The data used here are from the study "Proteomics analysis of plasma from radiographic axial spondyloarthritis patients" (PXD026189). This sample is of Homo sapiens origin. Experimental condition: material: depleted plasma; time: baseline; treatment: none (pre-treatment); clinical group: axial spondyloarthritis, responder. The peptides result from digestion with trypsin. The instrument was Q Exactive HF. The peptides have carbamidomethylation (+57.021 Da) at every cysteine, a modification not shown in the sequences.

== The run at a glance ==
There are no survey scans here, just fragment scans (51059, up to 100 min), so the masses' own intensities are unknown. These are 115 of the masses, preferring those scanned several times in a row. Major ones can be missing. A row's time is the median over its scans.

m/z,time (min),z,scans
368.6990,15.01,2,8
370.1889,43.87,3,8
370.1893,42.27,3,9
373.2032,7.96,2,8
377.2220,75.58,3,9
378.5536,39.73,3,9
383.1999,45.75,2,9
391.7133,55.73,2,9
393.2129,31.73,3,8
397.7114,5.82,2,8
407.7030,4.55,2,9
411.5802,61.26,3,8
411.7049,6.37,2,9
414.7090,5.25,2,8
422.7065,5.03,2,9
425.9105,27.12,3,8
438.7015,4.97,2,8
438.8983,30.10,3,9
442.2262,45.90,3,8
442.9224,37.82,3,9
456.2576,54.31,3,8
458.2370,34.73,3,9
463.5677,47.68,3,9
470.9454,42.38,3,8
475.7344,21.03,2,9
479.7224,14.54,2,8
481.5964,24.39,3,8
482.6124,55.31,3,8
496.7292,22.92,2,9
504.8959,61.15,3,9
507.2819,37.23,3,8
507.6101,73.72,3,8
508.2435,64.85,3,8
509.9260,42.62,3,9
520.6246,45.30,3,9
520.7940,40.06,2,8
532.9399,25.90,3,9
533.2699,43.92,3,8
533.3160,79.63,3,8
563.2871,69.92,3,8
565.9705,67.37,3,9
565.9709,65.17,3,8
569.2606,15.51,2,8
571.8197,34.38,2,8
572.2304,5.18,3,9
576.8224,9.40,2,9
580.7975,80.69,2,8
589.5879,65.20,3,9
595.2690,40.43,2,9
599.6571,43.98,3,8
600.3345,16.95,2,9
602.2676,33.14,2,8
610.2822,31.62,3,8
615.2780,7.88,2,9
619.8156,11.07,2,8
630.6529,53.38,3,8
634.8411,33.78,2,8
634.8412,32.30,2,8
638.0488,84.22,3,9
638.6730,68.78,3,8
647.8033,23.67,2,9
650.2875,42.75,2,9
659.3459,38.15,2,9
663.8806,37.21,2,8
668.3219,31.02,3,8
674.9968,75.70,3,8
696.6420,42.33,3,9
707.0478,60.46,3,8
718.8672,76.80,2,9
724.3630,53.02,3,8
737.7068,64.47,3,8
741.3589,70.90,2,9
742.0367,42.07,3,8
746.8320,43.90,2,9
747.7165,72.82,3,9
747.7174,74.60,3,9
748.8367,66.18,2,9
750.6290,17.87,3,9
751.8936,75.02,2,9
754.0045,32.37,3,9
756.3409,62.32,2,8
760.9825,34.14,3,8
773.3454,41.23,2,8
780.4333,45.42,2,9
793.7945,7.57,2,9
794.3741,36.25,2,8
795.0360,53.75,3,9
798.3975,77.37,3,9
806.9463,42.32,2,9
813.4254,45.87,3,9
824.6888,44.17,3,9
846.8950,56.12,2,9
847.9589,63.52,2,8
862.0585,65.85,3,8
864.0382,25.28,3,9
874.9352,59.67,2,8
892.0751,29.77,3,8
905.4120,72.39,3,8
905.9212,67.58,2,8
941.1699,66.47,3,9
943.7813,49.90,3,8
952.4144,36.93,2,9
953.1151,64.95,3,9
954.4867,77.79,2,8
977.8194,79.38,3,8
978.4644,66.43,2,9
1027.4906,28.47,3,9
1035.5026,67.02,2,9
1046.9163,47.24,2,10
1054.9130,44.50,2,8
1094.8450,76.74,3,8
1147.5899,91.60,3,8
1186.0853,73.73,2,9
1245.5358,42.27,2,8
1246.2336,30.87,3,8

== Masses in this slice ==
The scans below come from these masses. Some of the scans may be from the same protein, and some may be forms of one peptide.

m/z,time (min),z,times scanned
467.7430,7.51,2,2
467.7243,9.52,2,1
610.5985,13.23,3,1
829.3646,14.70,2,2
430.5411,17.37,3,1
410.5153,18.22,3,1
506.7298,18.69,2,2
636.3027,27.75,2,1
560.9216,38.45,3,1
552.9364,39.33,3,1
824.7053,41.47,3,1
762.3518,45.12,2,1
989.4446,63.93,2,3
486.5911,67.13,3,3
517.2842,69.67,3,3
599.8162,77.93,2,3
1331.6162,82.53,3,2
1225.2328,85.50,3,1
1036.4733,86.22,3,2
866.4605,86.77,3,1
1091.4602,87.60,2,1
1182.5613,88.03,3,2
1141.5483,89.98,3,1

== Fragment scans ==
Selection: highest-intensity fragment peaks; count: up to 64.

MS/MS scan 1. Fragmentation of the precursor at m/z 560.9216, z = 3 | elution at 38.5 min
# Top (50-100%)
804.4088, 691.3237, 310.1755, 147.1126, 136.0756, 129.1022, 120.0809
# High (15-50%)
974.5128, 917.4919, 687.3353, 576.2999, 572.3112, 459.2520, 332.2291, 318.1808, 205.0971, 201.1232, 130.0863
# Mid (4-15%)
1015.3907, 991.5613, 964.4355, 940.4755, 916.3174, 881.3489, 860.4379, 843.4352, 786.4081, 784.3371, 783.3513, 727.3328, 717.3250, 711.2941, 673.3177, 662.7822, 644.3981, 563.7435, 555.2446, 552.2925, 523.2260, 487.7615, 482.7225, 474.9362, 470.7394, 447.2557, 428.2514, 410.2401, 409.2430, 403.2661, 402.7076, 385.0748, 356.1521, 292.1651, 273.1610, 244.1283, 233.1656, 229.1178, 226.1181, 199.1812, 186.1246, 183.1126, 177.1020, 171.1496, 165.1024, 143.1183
Fragment matches: 147.1126: y1 +K; 310.1755: y2 +Y; 409.2430: y3 +V; 572.3112: y4 +Y; 687.3353: y5 +D; 786.4081: y6 +V; 843.4352: y7 +G; 940.4755: y8 +P; 470.7394: y8++; 662.7822: y11++ +ACE[Cation:Al]; 784.3371: y13++ +DK; 523.2260: y13+++; 229.1178: b2 +LD; 428.2514: b4 +KA; 129.1022: y1-H2O; 130.0863: y1-NH3; 292.1651: y2-H2O; 410.2401: b4-H2O; 201.1232: a2; 555.2446: p-NH3+++; 385.0748: internal-ACE[Cation:Al]; 136.0756: immonium Y
Top candidate: LDKACEPGVDYVYK plus an aluminium ion in place of three protons (+23.958 Da), site not determined
Conf.: highly likely, 90%
Protein: Complement C3 (C3, P01024)

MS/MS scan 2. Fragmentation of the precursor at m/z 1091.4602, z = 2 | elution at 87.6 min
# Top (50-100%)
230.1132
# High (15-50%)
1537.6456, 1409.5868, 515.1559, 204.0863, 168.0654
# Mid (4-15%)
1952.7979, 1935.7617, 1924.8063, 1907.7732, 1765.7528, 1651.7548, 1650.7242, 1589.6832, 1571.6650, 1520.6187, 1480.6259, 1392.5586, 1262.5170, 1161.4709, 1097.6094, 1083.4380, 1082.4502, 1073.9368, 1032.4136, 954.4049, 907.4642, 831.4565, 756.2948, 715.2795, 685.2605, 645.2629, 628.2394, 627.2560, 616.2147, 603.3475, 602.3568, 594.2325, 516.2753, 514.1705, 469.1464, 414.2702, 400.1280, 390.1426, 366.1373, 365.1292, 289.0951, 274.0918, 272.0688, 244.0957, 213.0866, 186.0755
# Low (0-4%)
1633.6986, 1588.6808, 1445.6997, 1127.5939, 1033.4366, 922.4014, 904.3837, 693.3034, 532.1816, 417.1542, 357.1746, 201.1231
Fragment matches: 230.1132: y2 +PN; 390.1426: y3 +C; 594.2325: y5 +FG; 693.3034: y6 +V; 1161.4709: y10; 1262.5170: y11 +T; 1409.5868: y12 +F; 1480.6259: y13 +A; 1537.6456: y14 +G; 1650.7242: y15 +L; 1765.7528: y16 +D; 289.0951: b2 +QC; 417.1542: b3 +Q; 532.1816: b4 +D; 645.2629: b5 +L; 1588.6808: b14; 1952.7979: b17 +FGC; 213.0866: y2-NH3; 1392.5586: y12-NH3; 1520.6187: y14-NH3; 1633.6986: y15-NH3; 272.0688: b2-NH3; 400.1280: b3-NH3; 514.1705: b4-H2O; 515.1559: b4-NH3; 627.2560: b5-H2O; 628.2394: b5-NH3; 685.2605: b6-NH3; 756.2948: b7-NH3; 1571.6650: b14-NH3; 1935.7617: b17-NH3; 1924.8063: a17; 1082.4502: p-H2O++; 357.1746: internal-QDL; 365.1292: internal-FGC; 1589.6832: b14 13C
Top candidate: QCQDLGAFTESMVVFGCPN plus a sodium ion in place of a proton (+21.982 Da), site not determined
Conf.: highly likely, 90%
Protein: Complement C3 (C3, P01024)

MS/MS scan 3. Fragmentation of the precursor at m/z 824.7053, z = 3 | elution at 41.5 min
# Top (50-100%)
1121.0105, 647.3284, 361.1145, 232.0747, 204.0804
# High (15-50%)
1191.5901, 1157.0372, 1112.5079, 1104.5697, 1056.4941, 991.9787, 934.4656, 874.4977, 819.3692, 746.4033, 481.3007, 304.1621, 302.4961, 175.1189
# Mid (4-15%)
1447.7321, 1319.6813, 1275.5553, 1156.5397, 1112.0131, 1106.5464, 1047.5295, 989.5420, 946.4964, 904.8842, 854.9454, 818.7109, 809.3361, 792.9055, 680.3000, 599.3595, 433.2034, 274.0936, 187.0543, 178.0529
Fragment matches: 175.1189: y1 +R; 304.1621: y2 +E; 433.2034: y3 +E; 647.3284: y5 +TL; 746.4033: y6 +V; 874.4977: y7 +K; 1191.5901: y10 +SDD; 1319.6813: y11 +K; 1447.7321: y12 +Q; 934.4656: y15++ +CFI; 991.9787: y16++ +N[Deamidated]; 1056.4941: y17++ +E; 1121.0105: y18++ +E; 1156.5397: y19++ +A; 232.0747: b2 +CA; 361.1145: b3 +E; 1112.0131: y18-H2O++; 1112.5079: y18-NH3++; 904.8842: b15-NH3++; 204.0804: a2; 818.7109: p-H2O+++; 1157.0372: y19++ 13C
Top candidate: CAEEN[Deamidated]CFIQKSDDKVTLEER
Conf.: highly likely, 90%
Runners-up: CAEENCFIQ[Deamidated]KSDDKVTLEER (less likely, 5%)
Protein: Complement C3 (C3, P01024)

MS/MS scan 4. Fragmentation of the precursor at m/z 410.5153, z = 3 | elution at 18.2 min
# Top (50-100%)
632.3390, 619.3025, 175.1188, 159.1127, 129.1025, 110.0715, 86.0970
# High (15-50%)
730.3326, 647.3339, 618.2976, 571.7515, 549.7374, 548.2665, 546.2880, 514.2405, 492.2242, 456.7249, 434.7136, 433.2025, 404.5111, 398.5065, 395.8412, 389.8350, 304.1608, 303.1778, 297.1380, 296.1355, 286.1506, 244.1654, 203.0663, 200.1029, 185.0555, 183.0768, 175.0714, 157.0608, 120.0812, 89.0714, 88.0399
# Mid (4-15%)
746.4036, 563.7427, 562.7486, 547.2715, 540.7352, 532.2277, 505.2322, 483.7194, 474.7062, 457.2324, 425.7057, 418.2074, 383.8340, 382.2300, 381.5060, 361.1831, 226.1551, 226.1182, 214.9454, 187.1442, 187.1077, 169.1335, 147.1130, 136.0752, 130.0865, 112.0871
Compared with scan 3, the neutral mass is about 1242.57 Da lighter. Recurring here: scan 3's y1, y2, y3, y5 and y6.
Fragment matches: 175.1188: y1 +R; 304.1608: y2 +E; 433.2025: y3 +E; 546.2880: y4 +L; 647.3339: y5 +T; 746.4036: y6 +V; 514.2405: y8++ +D[Cation:Ca]K; 571.7515: y9++ +D; 381.5060: y9+++; 203.0663: b2 +SD; 286.1506: y2-H2O; 505.2322: y8-H2O++; 562.7486: y9-H2O++; 185.0555: b2-H2O; 175.0714: a2; 404.5111: p-H2O+++; 86.0970: immonium L/I; 88.0399: immonium D; 112.0871: immonium R-NH3
Top candidate: SDDKVTLEER plus a calcium ion in place of two protons (+37.947 Da), site not determined
Conf.: highly likely, 90%
Protein: Complement C3 (C3, P01024)

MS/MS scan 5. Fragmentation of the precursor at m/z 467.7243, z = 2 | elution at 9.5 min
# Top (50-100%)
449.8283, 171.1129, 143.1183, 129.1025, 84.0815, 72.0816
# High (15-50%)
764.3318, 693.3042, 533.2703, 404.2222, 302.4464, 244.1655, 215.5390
Fragment matches: 404.2222: y4; 533.2703: y5 +E; 693.3042: y6 +C; 764.3318: y7 +A; 171.1129: b2 +VA; 143.1183: a2; 72.0816: immonium V
Top candidate: VAACEATGR
Conf.: almost certain, 99%
Protein: Complement receptor type 2 (CR2, P20023)

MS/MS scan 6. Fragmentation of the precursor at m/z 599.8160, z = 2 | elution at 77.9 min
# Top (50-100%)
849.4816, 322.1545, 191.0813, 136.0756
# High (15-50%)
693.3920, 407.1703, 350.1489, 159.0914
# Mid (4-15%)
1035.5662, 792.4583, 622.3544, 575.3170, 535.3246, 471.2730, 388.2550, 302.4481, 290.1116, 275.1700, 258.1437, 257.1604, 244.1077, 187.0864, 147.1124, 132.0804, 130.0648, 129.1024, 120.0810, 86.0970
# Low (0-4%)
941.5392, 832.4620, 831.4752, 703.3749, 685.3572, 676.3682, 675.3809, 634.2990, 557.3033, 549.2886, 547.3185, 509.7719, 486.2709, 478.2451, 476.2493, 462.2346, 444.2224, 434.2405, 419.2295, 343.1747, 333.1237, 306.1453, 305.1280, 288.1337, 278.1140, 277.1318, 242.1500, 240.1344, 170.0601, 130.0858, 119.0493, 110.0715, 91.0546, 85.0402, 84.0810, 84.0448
Fragment matches: 147.1124: y1 +K; 275.1700: y2 +Q; 388.2550: y3 +L; 535.3246: y4 +F; 622.3544: y5 +S; 693.3920: y6 +A; 792.4583: y7 +V; 849.4816: y8 +G; 1035.5662: y9 +W; 350.1489: b2 +YW; 407.1703: b3 +G; 129.1024: y1-H2O; 130.0858: y1-NH3; 257.1604: y2-H2O; 258.1437: y2-NH3; 675.3809: y6-H2O; 676.3682: y6-NH3; 831.4752: y8-H2O; 832.4620: y8-NH3; 509.7719: y9-NH3++; 322.1545: a2; 242.1500: internal-LQ; 244.1077: internal-WG; 288.1337: internal-ASF-H2O; 306.1453: internal-ASF; 343.1747: internal-WGV; 419.2295: internal-ASFL; 476.2493: internal-SFLQ; 84.0448: immonium Q-NH3; 84.0810: immonium K-NH3; 86.0970: immonium L/I; 120.0810: immonium F; 136.0756: immonium Y; 159.0914: immonium W
Top candidate: YWGVASFLQK
Conf.: almost certain, 99%
Protein: Retinol-binding protein 4 (RBP4, P02753)

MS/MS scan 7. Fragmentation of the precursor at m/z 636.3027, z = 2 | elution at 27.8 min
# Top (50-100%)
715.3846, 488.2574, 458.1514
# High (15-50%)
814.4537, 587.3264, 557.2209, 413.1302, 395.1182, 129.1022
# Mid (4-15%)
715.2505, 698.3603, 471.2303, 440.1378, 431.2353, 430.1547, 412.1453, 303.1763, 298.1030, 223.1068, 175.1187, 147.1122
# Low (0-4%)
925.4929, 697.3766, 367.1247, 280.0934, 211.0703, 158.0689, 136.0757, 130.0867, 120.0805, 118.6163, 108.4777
Fragment matches: 175.1187: y1 +R; 303.1763: y2 +Q; 431.2353: y3 +Q; 488.2574: y4 +G; 587.3264: y5 +V; 715.3846: y6 +Q; 814.4537: y7 +V; 458.1514: b5; 557.2209: b6 +V; 471.2303: y4-NH3; 698.3603: y6-NH3; 925.4929: y8-H2O; 440.1378: b5-H2O; 430.1547: a5
Top candidate: SGSD[Dehydrated]EVQVGQQR
Conf.: less likely, 30%
Runners-up: SGSDE[Dehydrated]VQVGQQR (less likely, 25%); S[Dehydrated]GSDEVQVGQQR (less likely, 15%); SGS[Dehydrated]DEVQVGQQR (less likely, 15%)
Protein: Complement C3 (C3, P01024)

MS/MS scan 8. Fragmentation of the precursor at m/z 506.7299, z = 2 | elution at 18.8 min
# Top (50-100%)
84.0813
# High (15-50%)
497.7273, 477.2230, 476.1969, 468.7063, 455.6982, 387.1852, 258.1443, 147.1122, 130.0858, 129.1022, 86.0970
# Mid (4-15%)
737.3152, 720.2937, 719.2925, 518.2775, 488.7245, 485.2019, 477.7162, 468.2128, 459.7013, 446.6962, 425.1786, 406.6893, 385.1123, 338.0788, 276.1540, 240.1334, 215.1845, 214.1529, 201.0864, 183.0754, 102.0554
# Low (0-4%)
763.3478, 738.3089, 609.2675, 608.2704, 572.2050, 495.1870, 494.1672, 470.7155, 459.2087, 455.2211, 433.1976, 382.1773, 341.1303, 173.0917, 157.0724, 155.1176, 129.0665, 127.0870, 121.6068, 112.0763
Fragment matches: no assignments
Top candidate: unknown

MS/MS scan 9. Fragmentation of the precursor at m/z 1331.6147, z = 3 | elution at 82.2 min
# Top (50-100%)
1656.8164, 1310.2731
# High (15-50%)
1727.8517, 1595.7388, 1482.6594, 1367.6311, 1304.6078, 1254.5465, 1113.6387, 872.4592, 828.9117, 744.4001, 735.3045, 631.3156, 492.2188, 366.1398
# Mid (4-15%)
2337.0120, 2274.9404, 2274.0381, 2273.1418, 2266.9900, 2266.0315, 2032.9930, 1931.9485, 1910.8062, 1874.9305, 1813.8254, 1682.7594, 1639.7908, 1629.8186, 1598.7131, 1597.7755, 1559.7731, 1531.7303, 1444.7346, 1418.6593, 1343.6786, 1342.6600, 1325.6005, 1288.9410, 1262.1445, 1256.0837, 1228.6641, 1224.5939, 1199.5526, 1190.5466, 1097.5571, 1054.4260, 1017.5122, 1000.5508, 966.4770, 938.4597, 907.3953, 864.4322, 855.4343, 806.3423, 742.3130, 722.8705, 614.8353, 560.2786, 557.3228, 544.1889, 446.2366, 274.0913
Fragment matches: 446.2366: y4; 560.2786: y5 +N; 631.3156: y6 +A; 744.4001: y7 +L; 872.4592: y8 +Q; 1000.5508: y9 +K; 1113.6387: y10 +L; 557.3228: y10++; 1228.6641: y11 +D; 614.8353: y11++; 1343.6786: y12 +D; 1444.7346: y13 +T; 722.8705: y13++; 1559.7731: y14 +D; 1656.8164: y15 +P; 828.9117: y15++; 1727.8517: y16 +A; 864.4322: y16++; 1874.9305: y17 +F; 1931.9485: y18 +G; 966.4770: y18++; 2032.9930: y19 +T; 1199.5526: y22++ +SMM[Oxidation]; 1256.0837: y23++ +I; 492.2188: b4; 735.3045: b6 +QD; 806.3423: b7 +A; 907.3953: b8 +T; 1054.4260: b9 +M[Oxidation]; 1254.5465: b11 +SI; 1367.6311: b12 +L; 1482.6594: b13 +D; 1595.7388: b14 +I; 1682.7594: b15 +S; 1813.8254: b16 +M; 2337.0120: b21; 855.4343: y8-NH3; 1639.7908: y15-NH3; 1190.5466: y22-H2O++; 1304.6078: y24-H2O++; 1418.6593: b13-CH4SO; 1531.7303: b14-CH4SO; 544.1889: internal-PDTDD
Top candidate: YRGDQDATM[Oxidation]SILDISMM[Oxidation]TGFAPDTDDLKQLANGVDR
Conf.: more likely than not, 65%
Runners-up: YRGDQDATM[Oxidation]SILDISM[Oxidation]MTGFAPDTDDLKQLANGVDR (less likely, 35%)
Protein: Complement C3 (C3, P01024)

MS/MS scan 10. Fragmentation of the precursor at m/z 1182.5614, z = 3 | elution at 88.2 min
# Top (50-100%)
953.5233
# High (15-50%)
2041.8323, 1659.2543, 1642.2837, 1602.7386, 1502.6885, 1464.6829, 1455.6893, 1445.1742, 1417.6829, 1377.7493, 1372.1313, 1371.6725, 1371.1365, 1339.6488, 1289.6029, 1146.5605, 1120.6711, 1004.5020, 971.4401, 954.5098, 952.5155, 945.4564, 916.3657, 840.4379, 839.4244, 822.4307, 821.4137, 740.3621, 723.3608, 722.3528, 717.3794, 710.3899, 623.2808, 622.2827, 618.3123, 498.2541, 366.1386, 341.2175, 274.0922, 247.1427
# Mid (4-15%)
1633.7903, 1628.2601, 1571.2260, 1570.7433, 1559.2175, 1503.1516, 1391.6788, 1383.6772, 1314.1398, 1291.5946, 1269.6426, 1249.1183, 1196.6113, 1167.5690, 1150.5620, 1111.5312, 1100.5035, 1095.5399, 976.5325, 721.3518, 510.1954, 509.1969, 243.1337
Fragment matches: 1289.6029: y12; 1417.6829: y13 +K; 945.4564: y17++; 1167.5690: y21++; 1249.1183: y22++ +Y; 1371.1365: y24++ +DE; 1559.2175: y27++ +NDF; 1602.7386: y28++ +S; 1659.2543: y29++ +L; 341.2175: b3 +VQL
Top candidate: VQLSNDFDEYIM[Oxidation]AIEQ[Deamidated]TIKSGSDEVQVGQQR picked at isotope +1
Conf.: more likely than not, 70%
Runners-up: something else (less likely, 30%)
Protein: Complement C3 (C3, P01024), if the peptide is right

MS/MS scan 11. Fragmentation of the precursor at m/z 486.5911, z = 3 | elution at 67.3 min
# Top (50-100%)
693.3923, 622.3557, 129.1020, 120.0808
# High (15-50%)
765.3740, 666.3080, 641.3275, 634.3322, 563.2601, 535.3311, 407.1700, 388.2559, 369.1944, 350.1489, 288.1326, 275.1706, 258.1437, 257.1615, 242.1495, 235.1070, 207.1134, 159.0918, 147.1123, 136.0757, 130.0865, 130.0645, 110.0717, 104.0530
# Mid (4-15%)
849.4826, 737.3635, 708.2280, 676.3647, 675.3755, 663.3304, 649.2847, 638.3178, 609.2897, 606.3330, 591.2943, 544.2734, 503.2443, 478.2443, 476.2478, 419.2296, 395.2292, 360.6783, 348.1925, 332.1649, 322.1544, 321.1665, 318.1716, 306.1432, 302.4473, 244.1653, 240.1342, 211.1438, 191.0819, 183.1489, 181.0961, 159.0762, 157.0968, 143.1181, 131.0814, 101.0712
Against scan 6, the neutral mass is about 259.13 Da heavier. The peaks in common include scan 6's y1, y2, y3, y5, y6 and y8. Moved by the same mass: scan 6's b2 to 609.2897 (b4 here), b3 to 666.3080 (b5 here).
Fragment matches: 147.1123: y1 +K; 275.1706: y2 +Q; 388.2559: y3 +L; 622.3557: y5 +SF; 693.3923: y6 +A; 849.4826: y8 +GV; 609.2897: b4; 666.3080: b5 +G; 765.3740: b6 +V; 129.1020: y1-H2O; 130.0865: y1-NH3; 257.1615: y2-H2O; 258.1437: y2-NH3; 675.3755: y6-H2O; 676.3647: y6-NH3; 649.2847: b5-NH3; 131.0814: internal-AS-CO; 157.0968: internal-GV; 159.0762: internal-AS; 207.1134: internal-SF-CO; 235.1070: internal-SF; 242.1495: internal-LQ; 288.1326: internal-ASF-H2O; 306.1432: internal-ASF; 322.1544: internal-YW-CO; 348.1925: internal-SFL; 350.1489: internal-YW; 407.1700: internal-YWG; 419.2296: internal-ASFL; 476.2478: internal-SFLQ; 478.2443: internal-KYW; 101.0712: immonium Q; 104.0530: immonium M; 120.0808: immonium F; 136.0757: immonium Y; 159.0918: immonium W
Top candidate: MKYWGVASFLQK
Conf.: almost certain, 99%
Protein: Retinol-binding protein 4 (RBP4, P02753)

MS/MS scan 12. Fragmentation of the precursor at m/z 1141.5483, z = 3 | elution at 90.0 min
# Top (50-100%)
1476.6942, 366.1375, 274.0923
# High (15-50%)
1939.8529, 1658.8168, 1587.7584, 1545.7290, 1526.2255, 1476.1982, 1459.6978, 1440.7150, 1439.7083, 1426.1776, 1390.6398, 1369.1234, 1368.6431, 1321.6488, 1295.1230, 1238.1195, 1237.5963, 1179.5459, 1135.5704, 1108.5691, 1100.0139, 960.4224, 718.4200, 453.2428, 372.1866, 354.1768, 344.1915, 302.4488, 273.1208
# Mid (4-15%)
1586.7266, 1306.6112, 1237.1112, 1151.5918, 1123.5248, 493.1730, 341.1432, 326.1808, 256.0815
Fragment matches: no assignments
Top candidate: none found

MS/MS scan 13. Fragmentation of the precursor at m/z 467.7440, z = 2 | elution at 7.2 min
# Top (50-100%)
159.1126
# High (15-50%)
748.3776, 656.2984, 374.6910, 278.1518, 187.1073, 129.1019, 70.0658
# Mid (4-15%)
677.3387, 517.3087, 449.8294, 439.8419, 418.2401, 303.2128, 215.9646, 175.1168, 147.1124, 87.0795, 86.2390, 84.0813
Fragment matches: 147.1124: y1 +K; 303.2128: y2 +R; 418.2401: y3 +D; 517.3087: y4 +V; 677.3387: y5 +C; 748.3776: y6 +A; 374.6910: y6++; 187.1073: b2 +SV; 129.1019: y1-H2O; 159.1126: a2; 84.0813: immonium K-NH3
Top candidate: SVACVDRK
Conf.: almost certain, 99%
Protein: Cartilage acidic protein 1 (CRTAC1, Q9NQ79)

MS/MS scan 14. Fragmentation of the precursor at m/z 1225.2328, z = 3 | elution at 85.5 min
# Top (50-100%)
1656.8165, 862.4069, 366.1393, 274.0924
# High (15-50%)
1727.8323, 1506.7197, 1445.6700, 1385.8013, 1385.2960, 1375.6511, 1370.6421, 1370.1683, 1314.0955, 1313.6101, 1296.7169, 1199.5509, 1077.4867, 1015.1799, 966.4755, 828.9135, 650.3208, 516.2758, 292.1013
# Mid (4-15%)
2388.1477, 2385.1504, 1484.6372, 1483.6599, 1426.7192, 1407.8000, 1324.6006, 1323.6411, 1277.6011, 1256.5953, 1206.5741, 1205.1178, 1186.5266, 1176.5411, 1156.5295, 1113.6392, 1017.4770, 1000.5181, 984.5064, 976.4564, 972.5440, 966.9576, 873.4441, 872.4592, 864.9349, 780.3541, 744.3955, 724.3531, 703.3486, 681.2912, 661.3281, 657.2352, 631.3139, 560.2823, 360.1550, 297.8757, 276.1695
Fragment matches: 560.2823: y5; 631.3139: y6 +A; 744.3955: y7 +L; 872.4592: y8 +Q; 1113.6392: y10 +LK; 1656.8165: y15; 828.9135: y15++; 1727.8323: y16 +A; 966.4755: y18++ +GF; 1199.5509: y22++; 1313.6101: y24++ +DI; 1370.1683: y25++ +L; 1426.7192: y26++ +I
Top candidate: GDQDATM[Oxidation]SILDISM[Oxidation]MTGFAPDTDDLKQLANGVDR
Conf.: about even, 50%
Runners-up: GDQDATM[Oxidation]SILDISMM[Oxidation]TGFAPDTDDLKQLANGVDR (about even, 40%)
Protein: Complement C3 (C3, P01024)

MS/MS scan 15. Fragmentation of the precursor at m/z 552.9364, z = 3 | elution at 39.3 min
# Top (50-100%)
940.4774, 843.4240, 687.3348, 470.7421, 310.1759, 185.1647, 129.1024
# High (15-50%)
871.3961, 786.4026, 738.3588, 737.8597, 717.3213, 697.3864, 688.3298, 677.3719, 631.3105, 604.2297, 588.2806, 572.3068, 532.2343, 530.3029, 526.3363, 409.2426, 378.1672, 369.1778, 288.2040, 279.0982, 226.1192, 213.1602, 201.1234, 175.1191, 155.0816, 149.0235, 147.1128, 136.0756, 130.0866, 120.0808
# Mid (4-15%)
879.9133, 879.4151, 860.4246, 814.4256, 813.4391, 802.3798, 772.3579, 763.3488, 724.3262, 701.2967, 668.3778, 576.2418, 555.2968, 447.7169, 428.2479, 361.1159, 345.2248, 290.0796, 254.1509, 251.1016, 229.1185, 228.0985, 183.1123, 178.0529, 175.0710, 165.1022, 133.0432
Relative to scan 1, the neutral mass is about 23.96 Da lighter. The peaks in common include scan 1's y2, y3, y4, y5, y6, y7, y8 and y8++. Moved by the same mass, divided by the ion's charge: that scan's y13++ to 772.3579.
Fragment matches: 147.1128: y1 +K; 310.1759: y2 +Y; 409.2426: y3 +V; 572.3068: y4 +Y; 687.3348: y5 +D; 786.4026: y6 +V; 843.4240: y7 +G; 940.4774: y8 +P; 470.7421: y8++; 772.3579: y13++; 229.1185: b2 +LD; 428.2479: b4 +KA; 588.2806: b5 +C; 717.3213: b6 +E; 871.3961: b8 +PG; 129.1024: y1-H2O; 130.0866: y1-NH3; 763.3488: y13-H2O++; 201.1234: a2; 155.0816: internal-PG; 251.1016: internal-DY-CO; 254.1509: internal-PGV; 279.0982: internal-DY; 290.0796: internal-CE; 361.1159: internal-ACE; 369.1778: internal-PGVD; 378.1672: internal-VDY; 631.3105: internal-PGVDYV; 133.0432: immonium C(cam); 136.0756: immonium Y
Top candidate: LDKACEPGVDYVYK
Conf.: almost certain, 99%
Protein: Complement C3 (C3, P01024)

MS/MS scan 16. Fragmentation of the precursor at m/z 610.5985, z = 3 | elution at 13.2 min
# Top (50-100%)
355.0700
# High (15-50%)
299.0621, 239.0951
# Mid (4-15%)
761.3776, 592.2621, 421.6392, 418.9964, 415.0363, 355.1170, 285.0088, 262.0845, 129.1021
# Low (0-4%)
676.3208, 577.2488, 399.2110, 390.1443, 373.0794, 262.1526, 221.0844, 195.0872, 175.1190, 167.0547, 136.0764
Fragment matches: 175.1190: y1 +R; 262.1526: y2 +S; 399.2110: y3 +H; 761.3776: y6 +PHQ; 592.2621: y10++; 262.0845: b2 +TC; 390.1443: b3 +Q
Top candidate: TCQAWSSM[Oxidation]TPHQHSR
Conf.: almost certain, 99%
Protein: Apolipoprotein(a) (LPA, P08519) (or a close relative)

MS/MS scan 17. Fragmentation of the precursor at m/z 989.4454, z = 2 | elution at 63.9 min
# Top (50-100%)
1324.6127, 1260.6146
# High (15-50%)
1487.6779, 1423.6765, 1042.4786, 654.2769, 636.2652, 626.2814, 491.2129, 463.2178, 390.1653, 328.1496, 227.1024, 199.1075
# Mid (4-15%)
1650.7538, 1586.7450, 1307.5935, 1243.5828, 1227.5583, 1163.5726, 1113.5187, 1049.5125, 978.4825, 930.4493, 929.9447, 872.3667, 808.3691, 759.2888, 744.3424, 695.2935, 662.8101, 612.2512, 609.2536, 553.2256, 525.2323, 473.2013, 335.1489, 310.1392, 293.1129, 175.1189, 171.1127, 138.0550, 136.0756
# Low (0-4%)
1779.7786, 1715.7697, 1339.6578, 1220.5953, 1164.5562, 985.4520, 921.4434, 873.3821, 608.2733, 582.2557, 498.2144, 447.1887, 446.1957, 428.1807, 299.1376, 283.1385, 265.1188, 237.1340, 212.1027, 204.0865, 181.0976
Fragment matches: 175.1189: y1 +R; 335.1489: y2 +C; 498.2144: y3 +Y; 612.2512: y4 +N; 759.2888: y5 +M[Oxidation]; 872.3667: y6 +I; 985.4520: y7 +L; 1042.4786: y8 +G; 1113.5187: y9 +A; 1227.5583: y10 +N; 1324.6127: y11 +P; 662.8101: y11++; 1487.6779: y12 +Y; 744.3424: y12++; 1779.7786: y14 +EY; 199.1075: b2 +TP; 328.1496: b3 +E; 491.2129: b4 +Y; 654.2769: b5 +Y; 695.2935: y5-CH4SO; 978.4825: y8-CH4SO; 1049.5125: y9-CH4SO; 1260.6146: y11-CH4SO; 1307.5935: y11-NH3; 1423.6765: y12-CH4SO; 1586.7450: y13-CH4SO; 181.0976: b2-H2O; 310.1392: b3-H2O; 473.2013: b4-H2O; 636.2652: b5-H2O; 171.1127: a2; 463.2178: a4; 626.2814: a5; 212.1027: internal-PN; 227.1024: internal-PE; 265.1188: internal-EY-CO; 283.1385: internal-PNA; 293.1129: internal-EY; 390.1653: internal-PEY; 553.2256: internal-PEYY; 136.0756: immonium Y
Top candidate: TPEYYPNAGLIM[Oxidation]NYCR
Conf.: almost certain, 99%
Protein: Apolipoprotein(a) (LPA, P08519)

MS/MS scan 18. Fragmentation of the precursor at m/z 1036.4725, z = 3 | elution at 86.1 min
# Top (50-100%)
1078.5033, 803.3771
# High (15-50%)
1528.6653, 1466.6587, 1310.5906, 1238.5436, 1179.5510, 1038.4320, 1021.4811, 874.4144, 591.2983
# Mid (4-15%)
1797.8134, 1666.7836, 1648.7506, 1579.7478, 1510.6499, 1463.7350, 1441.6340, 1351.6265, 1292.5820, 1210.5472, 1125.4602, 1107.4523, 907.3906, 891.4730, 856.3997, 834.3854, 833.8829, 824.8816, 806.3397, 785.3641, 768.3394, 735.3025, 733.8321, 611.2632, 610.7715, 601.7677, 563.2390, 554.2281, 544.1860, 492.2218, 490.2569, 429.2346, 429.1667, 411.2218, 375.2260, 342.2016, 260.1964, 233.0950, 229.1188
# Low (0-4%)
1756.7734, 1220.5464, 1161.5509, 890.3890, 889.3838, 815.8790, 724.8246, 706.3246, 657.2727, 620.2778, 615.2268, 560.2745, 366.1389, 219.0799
Fragment matches: 260.1964: y2 +LK; 375.2260: y3 +D; 591.2983: y5 +TD; 706.3246: y6 +D; 803.3771: y7 +P; 874.4144: y8 +A; 1021.4811: y9 +F; 1078.5033: y10 +G; 1179.5510: y11 +T; 1310.5906: y12 +M; 1441.6340: y13 +M; 1528.6653: y14 +S; 1756.7734: y16 +DI; 492.2218: b4; 620.2778: b5 +Q; 735.3025: b6 +D; 806.3397: b7 +A; 907.3906: b8 +T; 1038.4320: b9 +M; 1125.4602: b10 +S; 563.2390: b10++; 1238.5436: b11 +I; 1351.6265: b12 +L; 1466.6587: b13 +D; 733.8321: b13++; 1579.7478: b14 +I; 1666.7836: b15 +S; 833.8829: b15++; 1797.8134: b16 +M; 785.3641: y7-H2O; 856.3997: y8-H2O; 1161.5509: y11-H2O; 1292.5820: y12-H2O; 1510.6499: y14-H2O; 889.3838: b8-H2O; 1107.4523: b10-H2O; 554.2281: b10-H2O++; 1220.5464: b11-H2O; 610.7715: b11-H2O++; 611.2632: b11-NH3++; 724.8246: b13-H2O++; 1648.7506: b15-H2O; 824.8816: b15-H2O++; 1210.5472: a11; 219.0799: internal-MS; 229.1188: internal-LD; 233.0950: internal-TM; 342.2016: internal-ILD; 429.2346: internal-SILD; 544.1860: internal-PDTDD; 657.2727: internal-PDTDDL; 834.3854: b15++ 13C; 890.3890: b8-H2O 13C
Top candidate: YRGDQDATMSILDISMMTGFAPDTDDLK
Conf.: almost certain, 99%
Protein: Complement C3 (C3, P01024)

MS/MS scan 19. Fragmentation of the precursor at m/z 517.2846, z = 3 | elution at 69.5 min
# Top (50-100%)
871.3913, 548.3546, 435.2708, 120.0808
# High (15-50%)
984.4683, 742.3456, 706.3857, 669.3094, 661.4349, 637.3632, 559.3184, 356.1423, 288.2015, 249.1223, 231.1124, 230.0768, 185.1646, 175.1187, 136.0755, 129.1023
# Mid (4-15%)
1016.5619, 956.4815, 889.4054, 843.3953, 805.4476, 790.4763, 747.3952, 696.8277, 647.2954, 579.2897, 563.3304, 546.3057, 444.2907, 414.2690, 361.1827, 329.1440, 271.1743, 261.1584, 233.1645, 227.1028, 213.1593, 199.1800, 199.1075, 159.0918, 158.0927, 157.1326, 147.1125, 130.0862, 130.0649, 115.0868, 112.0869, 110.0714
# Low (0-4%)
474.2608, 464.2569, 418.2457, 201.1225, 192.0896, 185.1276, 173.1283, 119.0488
Fragment matches: 175.1187: y1 +R; 288.2015: y2 +L; 435.2708: y3 +F; 548.3546: y4 +I; 661.4349: y5 +I; 790.4763: y6 +E; 1016.5619: y8 +PE; 637.3632: y10++ +TR; 889.4054: b7; 158.0927: y1-NH3; 271.1743: y2-NH3; 418.2457: y3-NH3; 742.3456: b6-H2O; 871.3913: b7-H2O; 984.4683: b8-H2O; 249.1223: a2; 199.1075: internal-PE-CO; 227.1028: internal-PE; 233.1645: internal-IF-CO; 261.1584: internal-IF; 356.1423: internal-PEE; 112.0869: immonium R-NH3; 120.0808: immonium F
Top candidate: EFTRPEEIIFLR
Conf.: almost certain, 99%
Protein: Fibulin-1 (FBLN1, P23142)

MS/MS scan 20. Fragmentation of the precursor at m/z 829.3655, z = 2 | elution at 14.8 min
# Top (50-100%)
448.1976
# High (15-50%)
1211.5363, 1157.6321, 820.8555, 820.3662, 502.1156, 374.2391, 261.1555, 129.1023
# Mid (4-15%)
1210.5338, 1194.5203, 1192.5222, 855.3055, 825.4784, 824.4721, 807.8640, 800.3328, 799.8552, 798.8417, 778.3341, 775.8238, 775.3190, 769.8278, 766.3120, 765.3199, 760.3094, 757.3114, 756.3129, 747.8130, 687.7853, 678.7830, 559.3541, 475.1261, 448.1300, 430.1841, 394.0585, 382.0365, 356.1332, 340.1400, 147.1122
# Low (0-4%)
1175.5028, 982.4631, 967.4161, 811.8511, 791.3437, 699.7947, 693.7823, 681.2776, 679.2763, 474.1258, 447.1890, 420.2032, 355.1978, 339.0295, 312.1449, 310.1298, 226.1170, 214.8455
Fragment matches: 147.1122: y1 +K; 261.1555: y2 +N; 374.2391: y3 +L; 559.3541: y5 +GK; 1210.5338: y10; 448.1976: b3 +FYH; 855.3055: b6 +PE[Cation:Fe]K; 756.3129: b12++; 129.1023: y1-H2O; 1192.5222: y10-H2O; 430.1841: b3-H2O; 420.2032: a3; 820.3662: p-H2O++; 820.8555: p-NH3++
Top candidate: FYHPEKEDGKLNK plus an iron(III) ion in place of three protons (+52.911 Da), site not determined
Conf.: highly likely, 90%
Protein: Complement C3 (C3, P01024)

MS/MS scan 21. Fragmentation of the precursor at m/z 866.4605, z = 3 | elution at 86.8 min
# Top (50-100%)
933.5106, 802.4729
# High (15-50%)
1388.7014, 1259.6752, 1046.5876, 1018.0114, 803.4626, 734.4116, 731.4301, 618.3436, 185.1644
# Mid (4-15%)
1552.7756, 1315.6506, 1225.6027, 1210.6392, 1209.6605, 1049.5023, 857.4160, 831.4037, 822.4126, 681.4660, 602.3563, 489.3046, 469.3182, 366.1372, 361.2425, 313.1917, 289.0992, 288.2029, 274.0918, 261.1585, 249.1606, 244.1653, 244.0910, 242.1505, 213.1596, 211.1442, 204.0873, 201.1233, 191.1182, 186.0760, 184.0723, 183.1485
Fragment matches: 361.2425: y3 +TIK; 489.3046: y4 +Q; 618.3436: y5 +E; 731.4301: y6 +I; 802.4729: y7 +A; 933.5106: y8 +M; 1046.5876: y9 +I; 1209.6605: y10 +Y; 213.1596: b2 +LV; 681.4660: b6; 1259.6752: b11; 1388.7014: b12 +E; 185.1644: a2; 201.1233: internal-LS; 242.1505: internal-QL
Top candidate: LVKVQLSNDFDEYIMAIEQTIK
Conf.: highly likely, 90%
Protein: Complement C3 (C3, P01024)

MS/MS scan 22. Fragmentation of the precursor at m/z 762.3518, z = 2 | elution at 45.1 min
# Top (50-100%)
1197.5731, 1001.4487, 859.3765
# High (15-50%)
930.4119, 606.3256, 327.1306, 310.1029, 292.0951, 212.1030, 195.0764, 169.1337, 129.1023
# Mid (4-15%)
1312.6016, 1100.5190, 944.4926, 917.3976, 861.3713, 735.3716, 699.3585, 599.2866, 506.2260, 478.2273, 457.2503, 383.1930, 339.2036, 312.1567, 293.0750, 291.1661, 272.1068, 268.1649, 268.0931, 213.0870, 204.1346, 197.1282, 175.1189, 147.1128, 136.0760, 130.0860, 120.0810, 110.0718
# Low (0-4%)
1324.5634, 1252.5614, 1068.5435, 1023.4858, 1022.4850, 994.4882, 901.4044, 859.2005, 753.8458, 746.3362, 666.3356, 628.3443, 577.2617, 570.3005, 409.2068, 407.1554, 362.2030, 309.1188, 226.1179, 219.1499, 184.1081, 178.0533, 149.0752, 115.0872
Fragment matches: 175.1189: y1 +R; 859.3765: y6; 930.4119: y7 +A; 1001.4487: y8 +A; 1100.5190: y9 +V; 1197.5731: y10 +P; 599.2866: y10++; 1312.6016: y11 +D; 212.1030: b2 +NP; 327.1306: b3 +D; 195.0764: b2-NH3; 309.1188: b3-H2O; 310.1029: b3-NH3; 407.1554: b4-NH3; 506.2260: b5-NH3; 577.2617: b6-NH3; 184.1081: a2; 169.1337: internal-PV-CO; 197.1282: internal-PV; 213.0870: internal-PD; 268.1649: internal-PVA; 312.1567: internal-DPV; 339.2036: internal-PVAA; 383.1930: internal-DPVA; 409.2068: internal-PDPV; 136.0760: immonium Y
Top candidate: NPDPVAAPYCYTR
Conf.: almost certain, 99%
Protein: Apolipoprotein(a) (LPA, P08519)
Probably mixed in: KAADDTWEPFASGK, charge 2, m/z 761.86; its peaks: 147.1128: y1; 204.1346: y2; 291.1661: y3; 362.2030: y4; 606.3256: y6; 735.3716: y7; 917.3976: b8

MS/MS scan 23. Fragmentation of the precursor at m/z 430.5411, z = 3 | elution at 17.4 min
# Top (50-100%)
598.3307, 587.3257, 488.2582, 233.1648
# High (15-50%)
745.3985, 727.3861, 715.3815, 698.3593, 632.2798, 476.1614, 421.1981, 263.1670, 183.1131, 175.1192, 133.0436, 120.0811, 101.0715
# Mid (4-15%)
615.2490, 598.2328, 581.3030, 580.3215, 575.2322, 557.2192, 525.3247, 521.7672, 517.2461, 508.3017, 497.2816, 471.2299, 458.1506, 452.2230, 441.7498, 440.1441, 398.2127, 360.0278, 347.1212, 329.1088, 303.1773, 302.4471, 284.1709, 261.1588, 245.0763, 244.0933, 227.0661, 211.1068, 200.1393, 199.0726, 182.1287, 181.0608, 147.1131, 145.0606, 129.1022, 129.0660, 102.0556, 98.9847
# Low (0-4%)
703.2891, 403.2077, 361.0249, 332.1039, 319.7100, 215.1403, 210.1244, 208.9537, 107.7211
Fragment matches: 175.1192: y1 +R; 303.1773: y2 +Q; 488.2582: y4 +GQ; 587.3257: y5 +V; 715.3815: y6 +Q; 145.0606: b2 +SG; 347.1212: b4 +SD; 476.1614: b5 +E; 575.2322: b6 +V; 703.2891: b7 +Q; 471.2299: y4-NH3; 698.3593: y6-NH3; 329.1088: b4-H2O; 458.1506: b5-H2O; 557.2192: b6-H2O; 101.0715: immonium Q; 102.0556: immonium E
Top candidate: SGSDEVQVGQQR
Conf.: almost certain, 99%
Protein: Complement C3 (C3, P01024)

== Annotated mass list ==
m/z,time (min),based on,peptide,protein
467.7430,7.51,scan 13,SVACVDRK,CRTAC1
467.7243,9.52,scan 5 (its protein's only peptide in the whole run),VAACEATGR,CR2 (rests on one peptide)
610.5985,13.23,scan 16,TCQAWSSM[Oxidation]TPHQHSR,LPA (or a close relative)
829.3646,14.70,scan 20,FYHPEKEDGKLNK + an iron(III) ion in place of three protons (+52.911 Da) (site open),C3
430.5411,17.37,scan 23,SGSDEVQVGQQR,C3
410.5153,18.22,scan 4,"SDDKVTLEER and a calcium ion in place of two protons (+37.947 Da), position not fixed by the fragments",C3
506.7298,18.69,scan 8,no label,-
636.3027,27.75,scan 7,SGSD[Dehydrated]EVQVGQQR (site uncertain),C3
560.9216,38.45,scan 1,LDKACEPGVDYVYK with an aluminium ion in place of three protons (+23.958 Da); the site is not settled,C3
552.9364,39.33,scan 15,LDKACEPGVDYVYK,C3
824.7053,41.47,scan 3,CAEEN[Deamidated]CFIQKSDDKVTLEER (site uncertain),C3
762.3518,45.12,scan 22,NPDPVAAPYCYTR,LPA
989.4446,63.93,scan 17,TPEYYPNAGLIM[Oxidation]NYCR,LPA
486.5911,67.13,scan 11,MKYWGVASFLQK,RBP4
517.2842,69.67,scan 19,EFTRPEEIIFLR,FBLN1
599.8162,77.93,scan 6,YWGVASFLQK,RBP4
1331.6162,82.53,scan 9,YRGDQDATM[Oxidation]SILDISMM[Oxidation]TGFAPDTDDLKQLANGVDR (site uncertain),C3
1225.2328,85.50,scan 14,GDQDATM[Oxidation]SILDISM[Oxidation]MTGFAPDTDDLKQLANGVDR (site uncertain),C3
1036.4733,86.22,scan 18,YRGDQDATMSILDISMMTGFAPDTDDLK,C3
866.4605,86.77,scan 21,LVKVQLSNDFDEYIMAIEQTIK,C3
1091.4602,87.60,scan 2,"QCQDLGAFTESMVVFGCPN, carrying a sodium ion in place of a proton (+21.982 Da) at an undetermined site",C3
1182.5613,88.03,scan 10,VQLSNDFDEYIM[Oxidation]AIEQ[Deamidated]TIKSGSDEVQVGQQR picked at isotope +1 (uncertain),"C3, if the peptide is right"
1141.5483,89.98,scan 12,no label,-

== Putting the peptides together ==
- Scans 1, 2, 3, 4, 7, 9, 14, 15, 18, 20, 21 and 23: 10 peptides of Complement C3 (C3, P01024). These scans cover residues 1392-1427, 1492-1504, 1513-1546, 1549-1582 and 1645-1663 of its 1663 residues. Scan 10 may belong here too.
- Scans 6 and 11: 2 peptides of Retinol-binding protein 4 (RBP4, P02753). These scans cover residues 106-117 of its 201 residues.
- Scans 16, 17 and 22: 3 peptides of Apolipoprotein(a) (LPA, P08519). These scans cover residues 177-192, 877-889 and 1074-1088 of its 2040 residues. 1 of the peptides could also come from a close relative.